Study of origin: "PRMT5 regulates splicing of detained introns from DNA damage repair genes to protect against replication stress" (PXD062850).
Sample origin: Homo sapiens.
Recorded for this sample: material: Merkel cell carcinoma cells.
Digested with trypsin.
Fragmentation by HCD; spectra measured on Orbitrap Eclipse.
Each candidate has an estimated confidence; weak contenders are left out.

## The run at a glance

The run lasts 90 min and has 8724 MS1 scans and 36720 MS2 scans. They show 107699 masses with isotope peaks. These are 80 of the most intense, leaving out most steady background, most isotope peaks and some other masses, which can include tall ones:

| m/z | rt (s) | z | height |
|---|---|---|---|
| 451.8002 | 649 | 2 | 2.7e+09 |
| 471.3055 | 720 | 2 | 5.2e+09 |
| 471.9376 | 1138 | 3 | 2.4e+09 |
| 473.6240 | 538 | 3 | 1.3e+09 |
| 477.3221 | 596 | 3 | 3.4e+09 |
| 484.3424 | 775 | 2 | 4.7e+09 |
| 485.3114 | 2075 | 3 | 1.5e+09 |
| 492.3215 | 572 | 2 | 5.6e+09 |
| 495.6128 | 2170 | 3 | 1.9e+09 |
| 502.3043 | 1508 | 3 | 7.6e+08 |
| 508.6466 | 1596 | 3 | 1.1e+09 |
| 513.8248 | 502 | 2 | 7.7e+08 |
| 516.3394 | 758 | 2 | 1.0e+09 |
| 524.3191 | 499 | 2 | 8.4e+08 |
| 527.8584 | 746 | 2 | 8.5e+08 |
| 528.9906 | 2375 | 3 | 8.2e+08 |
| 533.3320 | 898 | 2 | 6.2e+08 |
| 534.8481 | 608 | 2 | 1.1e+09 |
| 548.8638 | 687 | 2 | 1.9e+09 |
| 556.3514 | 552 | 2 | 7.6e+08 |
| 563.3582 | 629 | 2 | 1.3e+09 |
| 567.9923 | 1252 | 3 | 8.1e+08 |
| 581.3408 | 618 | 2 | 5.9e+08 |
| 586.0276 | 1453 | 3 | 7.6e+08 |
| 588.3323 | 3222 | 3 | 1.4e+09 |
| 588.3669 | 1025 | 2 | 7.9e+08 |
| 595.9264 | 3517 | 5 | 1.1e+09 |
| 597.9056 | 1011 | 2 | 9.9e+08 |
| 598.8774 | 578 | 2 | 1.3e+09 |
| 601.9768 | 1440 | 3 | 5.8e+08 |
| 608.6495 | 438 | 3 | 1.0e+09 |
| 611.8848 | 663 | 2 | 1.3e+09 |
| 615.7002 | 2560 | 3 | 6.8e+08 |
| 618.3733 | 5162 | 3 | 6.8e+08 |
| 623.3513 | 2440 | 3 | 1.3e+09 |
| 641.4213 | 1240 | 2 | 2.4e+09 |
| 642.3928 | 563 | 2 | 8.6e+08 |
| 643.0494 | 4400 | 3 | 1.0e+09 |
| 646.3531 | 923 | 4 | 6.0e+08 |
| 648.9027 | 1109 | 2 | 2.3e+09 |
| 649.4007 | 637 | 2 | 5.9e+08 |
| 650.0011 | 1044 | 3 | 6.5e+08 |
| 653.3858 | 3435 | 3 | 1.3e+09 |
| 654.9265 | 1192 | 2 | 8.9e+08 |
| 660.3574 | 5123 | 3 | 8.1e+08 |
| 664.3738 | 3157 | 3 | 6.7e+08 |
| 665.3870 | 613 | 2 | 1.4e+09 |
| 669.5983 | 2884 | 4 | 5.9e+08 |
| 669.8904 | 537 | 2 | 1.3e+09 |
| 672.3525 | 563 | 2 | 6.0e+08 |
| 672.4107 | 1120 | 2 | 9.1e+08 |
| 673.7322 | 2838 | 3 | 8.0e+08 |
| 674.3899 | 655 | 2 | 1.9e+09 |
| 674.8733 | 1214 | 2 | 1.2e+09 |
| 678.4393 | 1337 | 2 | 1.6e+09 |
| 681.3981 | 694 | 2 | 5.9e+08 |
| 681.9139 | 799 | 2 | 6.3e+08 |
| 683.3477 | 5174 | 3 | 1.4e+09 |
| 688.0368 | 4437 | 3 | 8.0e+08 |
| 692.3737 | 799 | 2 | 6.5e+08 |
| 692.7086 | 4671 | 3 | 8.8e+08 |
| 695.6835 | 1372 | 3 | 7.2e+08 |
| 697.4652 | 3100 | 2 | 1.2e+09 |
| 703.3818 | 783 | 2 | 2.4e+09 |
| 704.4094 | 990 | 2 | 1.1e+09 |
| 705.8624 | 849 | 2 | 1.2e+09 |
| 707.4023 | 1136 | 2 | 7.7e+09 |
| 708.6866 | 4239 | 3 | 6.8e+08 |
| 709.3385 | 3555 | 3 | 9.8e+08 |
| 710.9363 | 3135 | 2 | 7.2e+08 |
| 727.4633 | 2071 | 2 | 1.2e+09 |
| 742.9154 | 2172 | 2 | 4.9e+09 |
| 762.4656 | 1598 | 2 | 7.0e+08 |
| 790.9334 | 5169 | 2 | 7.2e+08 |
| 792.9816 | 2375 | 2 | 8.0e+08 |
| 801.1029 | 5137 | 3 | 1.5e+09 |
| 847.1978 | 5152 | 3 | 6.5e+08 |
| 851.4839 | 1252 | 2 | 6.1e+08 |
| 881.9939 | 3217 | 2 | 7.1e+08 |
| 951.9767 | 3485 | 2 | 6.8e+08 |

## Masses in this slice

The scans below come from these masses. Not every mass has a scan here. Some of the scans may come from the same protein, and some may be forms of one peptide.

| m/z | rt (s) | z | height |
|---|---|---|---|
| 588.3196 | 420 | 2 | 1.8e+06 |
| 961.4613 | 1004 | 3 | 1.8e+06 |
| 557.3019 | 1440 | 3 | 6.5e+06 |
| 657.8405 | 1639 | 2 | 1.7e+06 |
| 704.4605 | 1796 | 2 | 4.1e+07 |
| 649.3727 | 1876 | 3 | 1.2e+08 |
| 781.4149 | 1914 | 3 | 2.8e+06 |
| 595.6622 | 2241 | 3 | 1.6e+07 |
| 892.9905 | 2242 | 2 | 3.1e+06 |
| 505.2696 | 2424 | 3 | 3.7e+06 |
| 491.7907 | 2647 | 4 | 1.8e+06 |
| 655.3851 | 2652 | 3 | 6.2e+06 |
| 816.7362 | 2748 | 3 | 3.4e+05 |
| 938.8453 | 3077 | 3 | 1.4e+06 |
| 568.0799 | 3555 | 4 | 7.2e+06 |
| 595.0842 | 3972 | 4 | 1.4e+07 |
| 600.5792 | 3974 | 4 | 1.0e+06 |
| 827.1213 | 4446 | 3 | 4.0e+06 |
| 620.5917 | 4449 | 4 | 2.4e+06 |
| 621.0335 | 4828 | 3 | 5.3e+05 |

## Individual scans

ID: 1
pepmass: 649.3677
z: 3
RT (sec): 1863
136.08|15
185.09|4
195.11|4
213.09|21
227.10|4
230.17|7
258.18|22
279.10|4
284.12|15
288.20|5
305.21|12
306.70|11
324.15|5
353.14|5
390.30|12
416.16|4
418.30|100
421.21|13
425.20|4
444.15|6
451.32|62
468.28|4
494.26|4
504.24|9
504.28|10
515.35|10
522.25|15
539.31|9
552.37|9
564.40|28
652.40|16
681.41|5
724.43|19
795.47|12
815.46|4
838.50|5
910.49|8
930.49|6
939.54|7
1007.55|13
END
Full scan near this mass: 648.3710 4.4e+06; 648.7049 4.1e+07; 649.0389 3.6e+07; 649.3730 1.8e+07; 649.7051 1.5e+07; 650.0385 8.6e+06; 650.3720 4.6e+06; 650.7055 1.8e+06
Ranking:
- (tmtpro)-LPPPETPDAC(cam)LK(tmtpro) (99%)
From: Retinoic acid-induced protein 1 (RAI1, Q7Z5J4)
Ion assignments:
- 185.09: int(PD-CO)
- 195.11: int(PP)
- 213.09: int(PD)
- 227.10: int(PE)
- 284.12: int(PDA)
- 305.21: intact tag
- 324.15: int(PPE)
- 390.30: a1
- 418.30: b1
- 421.21: int(PPPE)
- 425.20: int(PPET)
- 444.15: int(PDAC(cam))
- 451.32: y1
- 504.28: y6 2+
- 515.35: b2
- 522.25: int(PPPET)
- 564.40: y2
- 724.43: y3
- 795.47: y4
- 838.50: b5
- 910.49: y5
- 939.54: b6
- 1007.55: y6
Probably mixed in: (tmtpro)-YALYDATYETK(tmtpro) [z=3] - b2 539.31, y2 552.37, b3 652.40, y3 681.41, b4 815.46, b5 930.49

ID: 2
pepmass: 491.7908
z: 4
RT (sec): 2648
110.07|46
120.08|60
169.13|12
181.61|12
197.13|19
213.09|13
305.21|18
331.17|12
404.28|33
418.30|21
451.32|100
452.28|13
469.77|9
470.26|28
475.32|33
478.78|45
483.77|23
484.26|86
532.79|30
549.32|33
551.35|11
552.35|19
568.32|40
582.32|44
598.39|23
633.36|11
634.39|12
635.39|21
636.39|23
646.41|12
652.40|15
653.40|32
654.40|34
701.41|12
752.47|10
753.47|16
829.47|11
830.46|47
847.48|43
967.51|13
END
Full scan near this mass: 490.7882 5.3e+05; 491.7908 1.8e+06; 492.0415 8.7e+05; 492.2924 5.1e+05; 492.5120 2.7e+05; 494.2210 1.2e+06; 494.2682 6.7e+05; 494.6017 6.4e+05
Ranking:
- (tmtpro)-LLDNSHLPATFK(tmtpro) (99%)
From: Retinoic acid-induced protein 1 (RAI1, Q7Z5J4)
Ion assignments:
- 110.07: immonium H
- 120.08: immonium F
- 305.21: intact tag
- 418.30: b1
- 451.32: y1
- 483.77: b6-H2O 2+
- 484.26: b6-NH3 2+
- 549.32: b7 2+
- 598.39: y2
- 633.36: b9 2+
- 646.41: b3
- 752.47: y4-H2O
- 829.47: b5-H2O
- 830.46: b5-NH3
- 847.48: b5
- 967.51: b6-NH3

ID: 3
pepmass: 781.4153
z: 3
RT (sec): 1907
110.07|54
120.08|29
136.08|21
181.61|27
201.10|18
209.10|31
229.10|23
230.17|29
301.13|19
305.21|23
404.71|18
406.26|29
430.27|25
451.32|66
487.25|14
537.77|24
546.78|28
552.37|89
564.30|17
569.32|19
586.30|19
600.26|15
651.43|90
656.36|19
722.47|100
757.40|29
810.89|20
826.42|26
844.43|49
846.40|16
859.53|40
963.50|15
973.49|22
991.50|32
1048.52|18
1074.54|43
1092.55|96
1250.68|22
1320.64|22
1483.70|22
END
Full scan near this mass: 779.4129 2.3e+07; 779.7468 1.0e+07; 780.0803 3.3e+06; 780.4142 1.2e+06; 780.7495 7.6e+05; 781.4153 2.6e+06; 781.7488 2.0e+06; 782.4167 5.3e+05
Ranking:
- (tmtpro)-TYSTSFTPMYHAVTK(tmtpro) (99%)
From: Glutathione reductase, mitochondrial (GSR, P00390)
Ion assignments:
- 110.07: immonium H
- 120.08: immonium F
- 136.08: immonium Y
- 201.10: int(PM-CO)
- 209.10: int(HA)
- 229.10: int(PM)
- 301.13: int(YH)
- 305.21: intact tag
- 406.26: b1
- 430.27: y5 2+
- 451.32: y1
- 552.37: y2
- 569.32: b2
- 600.26: int(PMYHA)
- 651.43: y3
- 656.36: b3
- 722.47: y4
- 757.40: b4
- 810.89: b11 2+
- 826.42: b5-H2O
- 844.43: b5
- 846.40: b12 2+
- 859.53: y5
- 963.50: a6
- 973.49: b6-H2O
- 991.50: b6
- 1074.54: b7-H2O
- 1092.55: b7
- 1250.68: y8
- 1320.64: b9
- 1483.70: b10

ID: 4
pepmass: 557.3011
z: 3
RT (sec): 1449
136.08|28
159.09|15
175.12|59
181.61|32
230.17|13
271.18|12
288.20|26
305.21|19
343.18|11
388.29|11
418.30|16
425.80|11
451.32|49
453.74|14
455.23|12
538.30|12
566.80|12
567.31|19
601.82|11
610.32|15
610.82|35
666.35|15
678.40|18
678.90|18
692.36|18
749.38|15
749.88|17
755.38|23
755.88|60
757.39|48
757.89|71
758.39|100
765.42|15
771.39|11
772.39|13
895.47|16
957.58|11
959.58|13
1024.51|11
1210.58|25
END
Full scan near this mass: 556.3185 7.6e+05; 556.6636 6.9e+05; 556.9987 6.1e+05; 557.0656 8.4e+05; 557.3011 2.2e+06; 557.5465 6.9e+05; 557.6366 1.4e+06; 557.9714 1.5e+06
Ranking:
- (tmtpro)-RWEEVQSYIR (99%)
From: Kinectin (KTN1, Q86UP2)
Ion assignments:
- 136.08: immonium Y
- 159.09: immonium W
- 175.12: y1
- 271.18: y2-NH3
- 288.20: y2
- 305.21: intact tag
- 538.30: y4
- 566.80: b6 2+
- 610.32: b7 2+
- 666.35: y5
- 765.42: y6

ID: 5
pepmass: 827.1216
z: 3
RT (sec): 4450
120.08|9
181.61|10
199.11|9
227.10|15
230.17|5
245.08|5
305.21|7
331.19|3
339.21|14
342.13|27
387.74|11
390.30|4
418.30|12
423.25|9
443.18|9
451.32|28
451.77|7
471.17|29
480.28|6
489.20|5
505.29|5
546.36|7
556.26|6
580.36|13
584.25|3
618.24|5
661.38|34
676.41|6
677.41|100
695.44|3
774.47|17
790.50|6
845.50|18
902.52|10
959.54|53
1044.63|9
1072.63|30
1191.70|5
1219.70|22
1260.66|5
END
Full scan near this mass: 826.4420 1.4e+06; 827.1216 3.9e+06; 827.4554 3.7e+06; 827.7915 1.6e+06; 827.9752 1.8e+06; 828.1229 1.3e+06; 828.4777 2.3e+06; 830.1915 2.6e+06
Ranking:
- (tmtpro)-LQDLAGGIFPEDEIPEK(tmtpro) (99%)
From: Ribosomal RNA processing protein 1 homolog A (RRP1, P56182)
Ion assignments:
- 120.08: immonium F
- 199.11: int(PE-CO)
- 227.10: int(PE)
- 245.08: int(ED)
- 305.21: intact tag
- 339.21: y3 2+
- 342.13: int(PED)
- 390.30: a1
- 418.30: b1
- 451.32: y1
- 471.17: int(PEDE)
- 489.20: int(FPED)
- 546.36: b2
- 580.36: y2
- 584.25: int(PEDEI)
- 661.38: b3
- 677.41: y3
- 774.47: b4
- 790.50: y4
- 845.50: b5
- 902.52: b6
- 959.54: b7
- 1044.63: a8
- 1072.63: b8
- 1191.70: a9
- 1219.70: b9
- 1260.66: y8

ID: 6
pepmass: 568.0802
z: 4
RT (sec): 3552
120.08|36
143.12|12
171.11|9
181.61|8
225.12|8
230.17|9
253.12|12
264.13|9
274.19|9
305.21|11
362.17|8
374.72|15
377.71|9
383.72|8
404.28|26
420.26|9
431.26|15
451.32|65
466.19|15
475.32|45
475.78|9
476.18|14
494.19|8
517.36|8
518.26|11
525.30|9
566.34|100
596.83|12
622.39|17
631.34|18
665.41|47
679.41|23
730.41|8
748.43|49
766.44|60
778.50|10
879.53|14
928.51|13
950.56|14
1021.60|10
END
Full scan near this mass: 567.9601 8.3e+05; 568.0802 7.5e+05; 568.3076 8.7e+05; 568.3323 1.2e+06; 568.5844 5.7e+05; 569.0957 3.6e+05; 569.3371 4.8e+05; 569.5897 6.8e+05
Ranking:
- (tmtpro)-VAFGSLAANGPTTLVDK(tmtpro) (99%)
From: Nuclear pore complex protein Nup50 (NUP50, Q9UKX7)
Ion assignments:
- 120.08: immonium F
- 305.21: intact tag
- 404.28: b1
- 451.32: y1
- 475.32: b2
- 566.34: y2
- 622.39: b3
- 665.41: y3
- 679.41: b4
- 748.43: b5-H2O
- 766.44: b5
- 778.50: y4
- 879.53: b6
- 950.56: b7
- 1021.60: b8

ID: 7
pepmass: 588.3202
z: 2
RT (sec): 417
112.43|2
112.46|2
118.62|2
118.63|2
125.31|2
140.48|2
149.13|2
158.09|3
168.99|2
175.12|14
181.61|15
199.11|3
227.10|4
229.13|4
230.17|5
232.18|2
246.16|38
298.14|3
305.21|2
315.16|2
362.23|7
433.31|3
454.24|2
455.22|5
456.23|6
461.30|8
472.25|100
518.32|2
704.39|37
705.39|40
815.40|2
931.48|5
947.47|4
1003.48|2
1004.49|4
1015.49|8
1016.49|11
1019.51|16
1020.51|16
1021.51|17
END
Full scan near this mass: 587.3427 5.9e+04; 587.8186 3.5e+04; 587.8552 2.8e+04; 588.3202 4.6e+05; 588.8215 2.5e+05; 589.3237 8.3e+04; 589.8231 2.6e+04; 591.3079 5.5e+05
Ranking:
- (tmtpro)-GVGADPEAR (99%)
From: Ribosomal RNA processing protein 1 homolog A (RRP1, P56182)
Ion assignments:
- 158.09: y1-NH3
- 175.12: y1
- 199.11: int(PE-CO)
- 227.10: int(PE)
- 229.13: y2-NH3
- 246.16: y2
- 298.14: int(PEA)
- 305.21: intact tag
- 362.23: b1
- 433.31: a2
- 454.24: y4-H2O
- 455.22: y4-NH3
- 461.30: b2
- 472.25: y4
- 518.32: b3
- 704.39: b5

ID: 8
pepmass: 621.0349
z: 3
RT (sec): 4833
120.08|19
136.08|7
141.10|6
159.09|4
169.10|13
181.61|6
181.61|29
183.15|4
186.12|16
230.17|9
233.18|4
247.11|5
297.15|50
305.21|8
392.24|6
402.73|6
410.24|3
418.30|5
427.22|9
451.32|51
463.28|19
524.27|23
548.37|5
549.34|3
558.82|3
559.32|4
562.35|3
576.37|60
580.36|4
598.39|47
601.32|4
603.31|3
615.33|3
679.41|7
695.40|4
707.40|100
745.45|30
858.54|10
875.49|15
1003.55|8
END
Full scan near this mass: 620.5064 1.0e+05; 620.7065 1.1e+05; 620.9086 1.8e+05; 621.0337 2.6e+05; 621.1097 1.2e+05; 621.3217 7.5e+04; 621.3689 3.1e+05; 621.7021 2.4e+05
Ranking:
- (tmtpro)-SALMPAQLFFK(tmtpro) (99%)
From: Phosphatidylinositol 3-kinase catalytic subunit type 3 (PIK3C3, Q8NEB9)
Ion assignments:
- 120.08: immonium F
- 141.10: int(PA-CO)
- 169.10: int(PA)
- 297.15: int(PAQ)
- 305.21: intact tag
- 392.24: b1
- 410.24: int(PAQL)
- 451.32: y1
- 463.28: b2
- 548.37: a3
- 576.37: b3
- 598.39: y2
- 679.41: a4
- 707.40: b4
- 745.45: y3
- 858.54: y4
- 875.49: b6
- 1003.55: b7

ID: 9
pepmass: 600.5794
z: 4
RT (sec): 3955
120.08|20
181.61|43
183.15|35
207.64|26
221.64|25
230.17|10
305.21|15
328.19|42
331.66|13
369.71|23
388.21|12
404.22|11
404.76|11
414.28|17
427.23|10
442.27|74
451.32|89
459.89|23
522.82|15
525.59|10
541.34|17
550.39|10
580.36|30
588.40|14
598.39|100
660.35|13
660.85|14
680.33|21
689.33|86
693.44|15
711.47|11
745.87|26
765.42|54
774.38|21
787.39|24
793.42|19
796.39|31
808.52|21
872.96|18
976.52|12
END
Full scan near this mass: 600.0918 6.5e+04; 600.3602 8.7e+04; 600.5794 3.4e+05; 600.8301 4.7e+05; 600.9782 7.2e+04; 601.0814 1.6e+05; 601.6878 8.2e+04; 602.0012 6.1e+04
Ranking:
- (tmtpro)-HVNTNPLC(cam)DLTPIFK(tmtpro) plus a sodium ion in place of a proton (+21.982 Da), site not determined (90%)
From: Nuclear pore complex protein Nup50 (NUP50, Q9UKX7)
Ion assignments:
- 120.08: immonium F
- 221.64: b1 2+
- 305.21: intact tag
- 328.19: b3 2+
- 369.71: b4-H2O 2+
- 404.76: y4 2+
- 414.28: a1
- 427.23: b5-NH3 2+
- 442.27: b1
- 451.32: y1
- 541.34: b2
- 598.39: y2
- 660.35: y8 2+
- 660.85: y8 2+ M+1
- 689.33: b9 2+
- 711.47: y3
- 745.87: b10 2+
- 765.42: y10 2+
- 787.39: b11-H2O 2+
- 796.39: b11 2+
- 808.52: y4
- 872.96: y12 2+

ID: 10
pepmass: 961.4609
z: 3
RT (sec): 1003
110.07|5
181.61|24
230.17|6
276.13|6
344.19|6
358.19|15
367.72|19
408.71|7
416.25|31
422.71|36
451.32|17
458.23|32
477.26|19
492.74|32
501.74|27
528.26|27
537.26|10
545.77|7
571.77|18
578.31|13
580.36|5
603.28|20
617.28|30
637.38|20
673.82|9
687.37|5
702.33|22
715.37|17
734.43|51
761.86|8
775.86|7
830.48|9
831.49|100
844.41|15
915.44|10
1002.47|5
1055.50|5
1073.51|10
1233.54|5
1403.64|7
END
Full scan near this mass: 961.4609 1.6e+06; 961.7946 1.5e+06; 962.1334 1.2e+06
Ranking:
- (tmtpro)-GDTHEASAC(cam)LGFQEEDPPGEK(tmtpro) (99%)
From: Retinoic acid-induced protein 1 (RAI1, Q7Z5J4)
Ion assignments:
- 110.07: immonium H
- 276.13: int(FQ)
- 358.19: b4 2+
- 367.72: y4 2+
- 416.25: y5 2+
- 422.71: b5 2+
- 451.32: y1
- 458.23: b6 2+
- 477.26: b2
- 492.74: b7-H2O 2+
- 501.74: b7 2+
- 528.26: b8-H2O 2+
- 537.26: b8 2+
- 578.31: b3
- 580.36: y2
- 617.28: b9 2+
- 637.38: y3
- 673.82: b10 2+
- 687.37: a4
- 702.33: b11 2+
- 715.37: b4
- 734.43: y4
- 775.86: b12 2+
- 831.49: y5
- 844.41: b5
- 915.44: b6
- 1002.47: b7
- 1055.50: b8-H2O
- 1073.51: b8
- 1233.54: b9
- 1403.64: b11

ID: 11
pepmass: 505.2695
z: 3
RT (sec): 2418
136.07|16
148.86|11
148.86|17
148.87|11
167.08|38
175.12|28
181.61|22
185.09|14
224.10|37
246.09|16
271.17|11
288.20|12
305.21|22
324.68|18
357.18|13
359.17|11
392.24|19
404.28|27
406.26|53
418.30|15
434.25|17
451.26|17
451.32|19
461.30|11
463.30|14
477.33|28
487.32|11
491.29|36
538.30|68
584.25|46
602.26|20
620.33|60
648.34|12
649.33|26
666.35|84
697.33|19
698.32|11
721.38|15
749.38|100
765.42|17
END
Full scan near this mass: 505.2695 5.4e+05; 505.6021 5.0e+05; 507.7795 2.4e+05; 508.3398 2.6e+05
Compared with scan 4, the neutral mass is about 156.09 Da lighter. Shared peaks include that scan's y1, y2, y4, y5 and y6.
Ranking:
- (tmtpro)-WEEVQSYIR (99%)
From: Kinectin (KTN1, Q86UP2)
Ion assignments:
- 136.07: immonium Y
- 175.12: y1
- 271.17: y2-NH3
- 288.20: y2
- 305.21: intact tag
- 324.68: y5-H2O 2+
- 357.18: int(EVQ)
- 451.26: y3
- 463.30: a1
- 491.29: b1
- 538.30: y4
- 620.33: b2
- 648.34: y5-H2O
- 649.33: y5-NH3
- 666.35: y5
- 721.38: a3
- 749.38: b3
- 765.42: y6

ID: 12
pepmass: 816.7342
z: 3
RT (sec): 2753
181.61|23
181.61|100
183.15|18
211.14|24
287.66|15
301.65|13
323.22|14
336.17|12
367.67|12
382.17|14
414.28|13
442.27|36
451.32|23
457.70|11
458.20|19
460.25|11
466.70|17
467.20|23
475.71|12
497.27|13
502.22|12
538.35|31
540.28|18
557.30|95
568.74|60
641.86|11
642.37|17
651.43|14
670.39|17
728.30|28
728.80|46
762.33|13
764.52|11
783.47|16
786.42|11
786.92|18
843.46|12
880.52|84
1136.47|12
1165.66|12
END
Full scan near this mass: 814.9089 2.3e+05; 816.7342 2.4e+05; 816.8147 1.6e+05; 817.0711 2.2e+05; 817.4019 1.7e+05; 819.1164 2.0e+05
Ranking:
- (tmtpro)-HC(cam)C(cam)STADFGDLPLLPPTSR (99%)
From: Retinoic acid-induced protein 1 (RAI1, Q7Z5J4)
Ion assignments:
- 183.15: int(LP-CO)
- 211.14: int(LP)
- 301.65: b2 2+
- 414.28: a1
- 442.27: b1
- 460.25: y4
- 466.70: b5-H2O 2+
- 475.71: b5 2+
- 502.22: b6-H2O 2+
- 540.28: y5-NH3
- 557.30: y5
- 568.74: b7 2+
- 670.39: y6
- 728.30: b10 2+
- 728.80: b10 2+ M+1
- 762.33: b3
- 783.47: y7
- 880.52: y8
- 1136.47: b7
- 1165.66: y11

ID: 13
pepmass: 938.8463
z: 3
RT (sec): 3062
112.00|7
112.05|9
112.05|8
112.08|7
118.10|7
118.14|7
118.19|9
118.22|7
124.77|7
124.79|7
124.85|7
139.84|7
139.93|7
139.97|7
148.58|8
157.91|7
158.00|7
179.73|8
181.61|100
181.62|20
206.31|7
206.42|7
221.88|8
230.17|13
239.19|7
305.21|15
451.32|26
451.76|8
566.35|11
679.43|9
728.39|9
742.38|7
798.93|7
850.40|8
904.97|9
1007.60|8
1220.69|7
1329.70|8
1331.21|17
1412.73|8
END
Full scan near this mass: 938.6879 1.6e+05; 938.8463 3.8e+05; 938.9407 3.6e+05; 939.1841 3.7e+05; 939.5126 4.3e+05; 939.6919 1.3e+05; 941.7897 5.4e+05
Ranking:
- (tmtpro)-SAWPRPGEPEALPDSLQLDK(tmtpro) (90%)
From: Retinoic acid-induced protein 1 (RAI1, Q7Z5J4)
Ion assignments:
- 305.21: intact tag
- 451.32: y1
- 451.76: b5 2+
- 566.35: y2
- 679.43: y3
- 1007.60: y6

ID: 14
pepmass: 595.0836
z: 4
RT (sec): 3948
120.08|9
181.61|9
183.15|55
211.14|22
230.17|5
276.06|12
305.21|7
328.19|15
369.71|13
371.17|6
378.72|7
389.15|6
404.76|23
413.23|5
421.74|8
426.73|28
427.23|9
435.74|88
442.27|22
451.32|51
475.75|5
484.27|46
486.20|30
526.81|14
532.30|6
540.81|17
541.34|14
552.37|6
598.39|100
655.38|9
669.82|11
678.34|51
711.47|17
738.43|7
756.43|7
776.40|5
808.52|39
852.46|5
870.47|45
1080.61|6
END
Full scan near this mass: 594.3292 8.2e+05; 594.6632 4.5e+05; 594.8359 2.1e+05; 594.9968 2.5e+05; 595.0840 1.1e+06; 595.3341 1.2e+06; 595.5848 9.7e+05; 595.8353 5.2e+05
Compared with scan 9, this peptide measures about 21.98 Da lighter. Shared peaks include scan 9's b1, b2, b3 2+, y1, y2, y3, y4 and y4 2+. Moved by the same mass, divided by the ion's charge: that scan's b9 2+ to 678.34.
Ranking:
- (tmtpro)-HVNTNPLC(cam)DLTPIFK(tmtpro) (99%)
From: Nuclear pore complex protein Nup50 (NUP50, Q9UKX7)
Ion assignments:
- 120.08: immonium F
- 183.15: int(PL-CO)
- 211.14: int(PL)
- 276.06: int(C(cam)D)
- 305.21: intact tag
- 328.19: b3 2+
- 369.71: b4-H2O 2+
- 371.17: int(PLC(cam))
- 378.72: b4 2+
- 389.15: int(LC(cam)D)
- 404.76: y4 2+
- 426.73: b5-H2O 2+
- 427.23: b5-NH3 2+
- 435.74: b5 2+
- 442.27: b1
- 451.32: y1
- 475.75: b6-NH3 2+
- 484.27: b6 2+
- 486.20: int(PLC(cam)D)
- 532.30: b7-NH3 2+
- 540.81: b7 2+
- 541.34: b2
- 598.39: y2
- 655.38: b3
- 669.82: b9-NH3 2+
- 678.34: b9 2+
- 711.47: y3
- 738.43: b4-H2O
- 756.43: b4
- 776.40: b11-H2O 2+
- 808.52: y4
- 852.46: b5-H2O
- 870.47: b5
- 1080.61: b7

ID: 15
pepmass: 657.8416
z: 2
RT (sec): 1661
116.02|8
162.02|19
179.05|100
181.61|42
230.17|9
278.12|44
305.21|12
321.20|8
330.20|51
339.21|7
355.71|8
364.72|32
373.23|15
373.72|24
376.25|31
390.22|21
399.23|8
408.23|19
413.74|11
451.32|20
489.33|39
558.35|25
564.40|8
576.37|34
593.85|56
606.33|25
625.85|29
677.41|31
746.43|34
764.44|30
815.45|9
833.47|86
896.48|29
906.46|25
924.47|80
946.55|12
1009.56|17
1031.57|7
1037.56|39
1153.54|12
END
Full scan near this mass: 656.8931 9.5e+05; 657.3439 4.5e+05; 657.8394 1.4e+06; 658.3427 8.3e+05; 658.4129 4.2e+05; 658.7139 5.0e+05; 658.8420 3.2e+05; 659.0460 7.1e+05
Ranking:
- (tmtpro)-ALSTSC(cam)LVC(cam) (90%)
From: Retinoic acid-induced protein 1 (RAI1, Q7Z5J4)
Ion assignments:
- 179.05: y1
- 278.12: y2
- 305.21: intact tag
- 376.25: b1
- 489.33: b2
- 558.35: b3-H2O
- 576.37: b3
- 677.41: b4
- 746.43: b5-H2O
- 764.44: b5
- 896.48: a6
- 906.46: b6-H2O
- 924.47: b6
- 1009.56: a7
- 1037.56: b7

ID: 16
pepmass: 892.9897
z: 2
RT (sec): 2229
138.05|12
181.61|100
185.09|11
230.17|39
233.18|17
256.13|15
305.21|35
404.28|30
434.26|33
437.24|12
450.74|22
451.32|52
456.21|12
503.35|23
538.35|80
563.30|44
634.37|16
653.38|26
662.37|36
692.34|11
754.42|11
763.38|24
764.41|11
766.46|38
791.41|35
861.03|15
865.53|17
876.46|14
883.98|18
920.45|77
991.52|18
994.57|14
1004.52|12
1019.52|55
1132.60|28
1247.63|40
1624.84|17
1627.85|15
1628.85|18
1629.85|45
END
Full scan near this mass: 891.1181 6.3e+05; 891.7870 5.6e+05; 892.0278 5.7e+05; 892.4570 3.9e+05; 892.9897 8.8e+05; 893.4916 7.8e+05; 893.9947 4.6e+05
Ranking:
- (tmtpro)-EEVEEVLDSK(tmtpro) (99%)
From: Retinoic acid-induced protein 1 (RAI1, Q7Z5J4)
Ion assignments:
- 305.21: intact tag
- 434.26: b1
- 451.32: y1
- 538.35: y2
- 563.30: b2
- 634.37: a3
- 653.38: y3
- 662.37: b3
- 766.46: y4
- 791.41: b4
- 865.53: y5
- 883.98: precursor-H2O 2+
- 920.45: b5
- 991.52: a6
- 994.57: y6
- 1019.52: b6
- 1132.60: b7
- 1247.63: b8

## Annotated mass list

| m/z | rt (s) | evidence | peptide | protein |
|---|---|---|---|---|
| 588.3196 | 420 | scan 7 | (tmtpro)-GVGADPEAR | RRP1 |
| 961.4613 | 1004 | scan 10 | (tmtpro)-GDTHEASAC(cam)LGFQEEDPPGEK(tmtpro) | RAI1 |
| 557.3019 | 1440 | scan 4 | (tmtpro)-RWEEVQSYIR | KTN1 |
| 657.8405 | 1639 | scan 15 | (tmtpro)-ALSTSC(cam)LVC(cam) | RAI1 |
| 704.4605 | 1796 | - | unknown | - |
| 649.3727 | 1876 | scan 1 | (tmtpro)-LPPPETPDAC(cam)LK(tmtpro) | RAI1 |
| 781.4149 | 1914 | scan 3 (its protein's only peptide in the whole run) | (tmtpro)-TYSTSFTPMYHAVTK(tmtpro) | GSR (rests on one peptide) |
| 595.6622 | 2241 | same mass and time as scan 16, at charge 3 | (tmtpro)-EEVEEVLDSK(tmtpro) | RAI1 |
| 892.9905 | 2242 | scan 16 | (tmtpro)-EEVEEVLDSK(tmtpro) | RAI1 |
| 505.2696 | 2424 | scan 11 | (tmtpro)-WEEVQSYIR | KTN1 |
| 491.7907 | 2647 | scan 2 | (tmtpro)-LLDNSHLPATFK(tmtpro) | RAI1 |
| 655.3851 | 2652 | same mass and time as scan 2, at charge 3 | (tmtpro)-LLDNSHLPATFK(tmtpro) | RAI1 |
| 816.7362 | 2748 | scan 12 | (tmtpro)-HC(cam)C(cam)STADFGDLPLLPPTSR | RAI1 |
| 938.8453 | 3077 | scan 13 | (tmtpro)-SAWPRPGEPEALPDSLQLDK(tmtpro) | RAI1 |
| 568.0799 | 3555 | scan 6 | (tmtpro)-VAFGSLAANGPTTLVDK(tmtpro) | NUP50 |
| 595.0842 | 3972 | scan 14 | (tmtpro)-HVNTNPLC(cam)DLTPIFK(tmtpro) | NUP50 |
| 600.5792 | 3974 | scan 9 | (tmtpro)-HVNTNPLC(cam)DLTPIFK(tmtpro) + a sodium ion in place of a proton (+21.982 Da) (site open) | NUP50 |
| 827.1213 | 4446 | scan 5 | (tmtpro)-LQDLAGGIFPEDEIPEK(tmtpro) | RRP1 |
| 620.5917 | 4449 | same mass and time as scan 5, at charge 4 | (tmtpro)-LQDLAGGIFPEDEIPEK(tmtpro) | RRP1 |
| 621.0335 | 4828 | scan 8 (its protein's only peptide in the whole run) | (tmtpro)-SALMPAQLFFK(tmtpro) | PIK3C3 (rests on one peptide) |

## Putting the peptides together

- Scans 1, 2, 10, 12, 13, 15 and 16: 7 peptides of Retinoic acid-induced protein 1 (RAI1, Q7Z5J4). These scans cover residues 656-675, 782-802, 843-861, 902-911, 1177-1188, 1292-1303 and 1679-1687 of its 1906 residues.
- Scans 4 and 11: 2 peptides of Kinectin (KTN1, Q86UP2). These scans cover residues 496-505 of its 1357 residues.
- Scans 5 and 7: 2 peptides of Ribosomal RNA processing protein 1 homolog A (RRP1, P56182). These scans cover residues 331-347 and 395-403 of its 461 residues.
- Scans 6, 9 and 14: 2 peptides of Nuclear pore complex protein Nup50 (NUP50, Q9UKX7). These scans cover residues 111-127 and 174-188 of its 468 residues.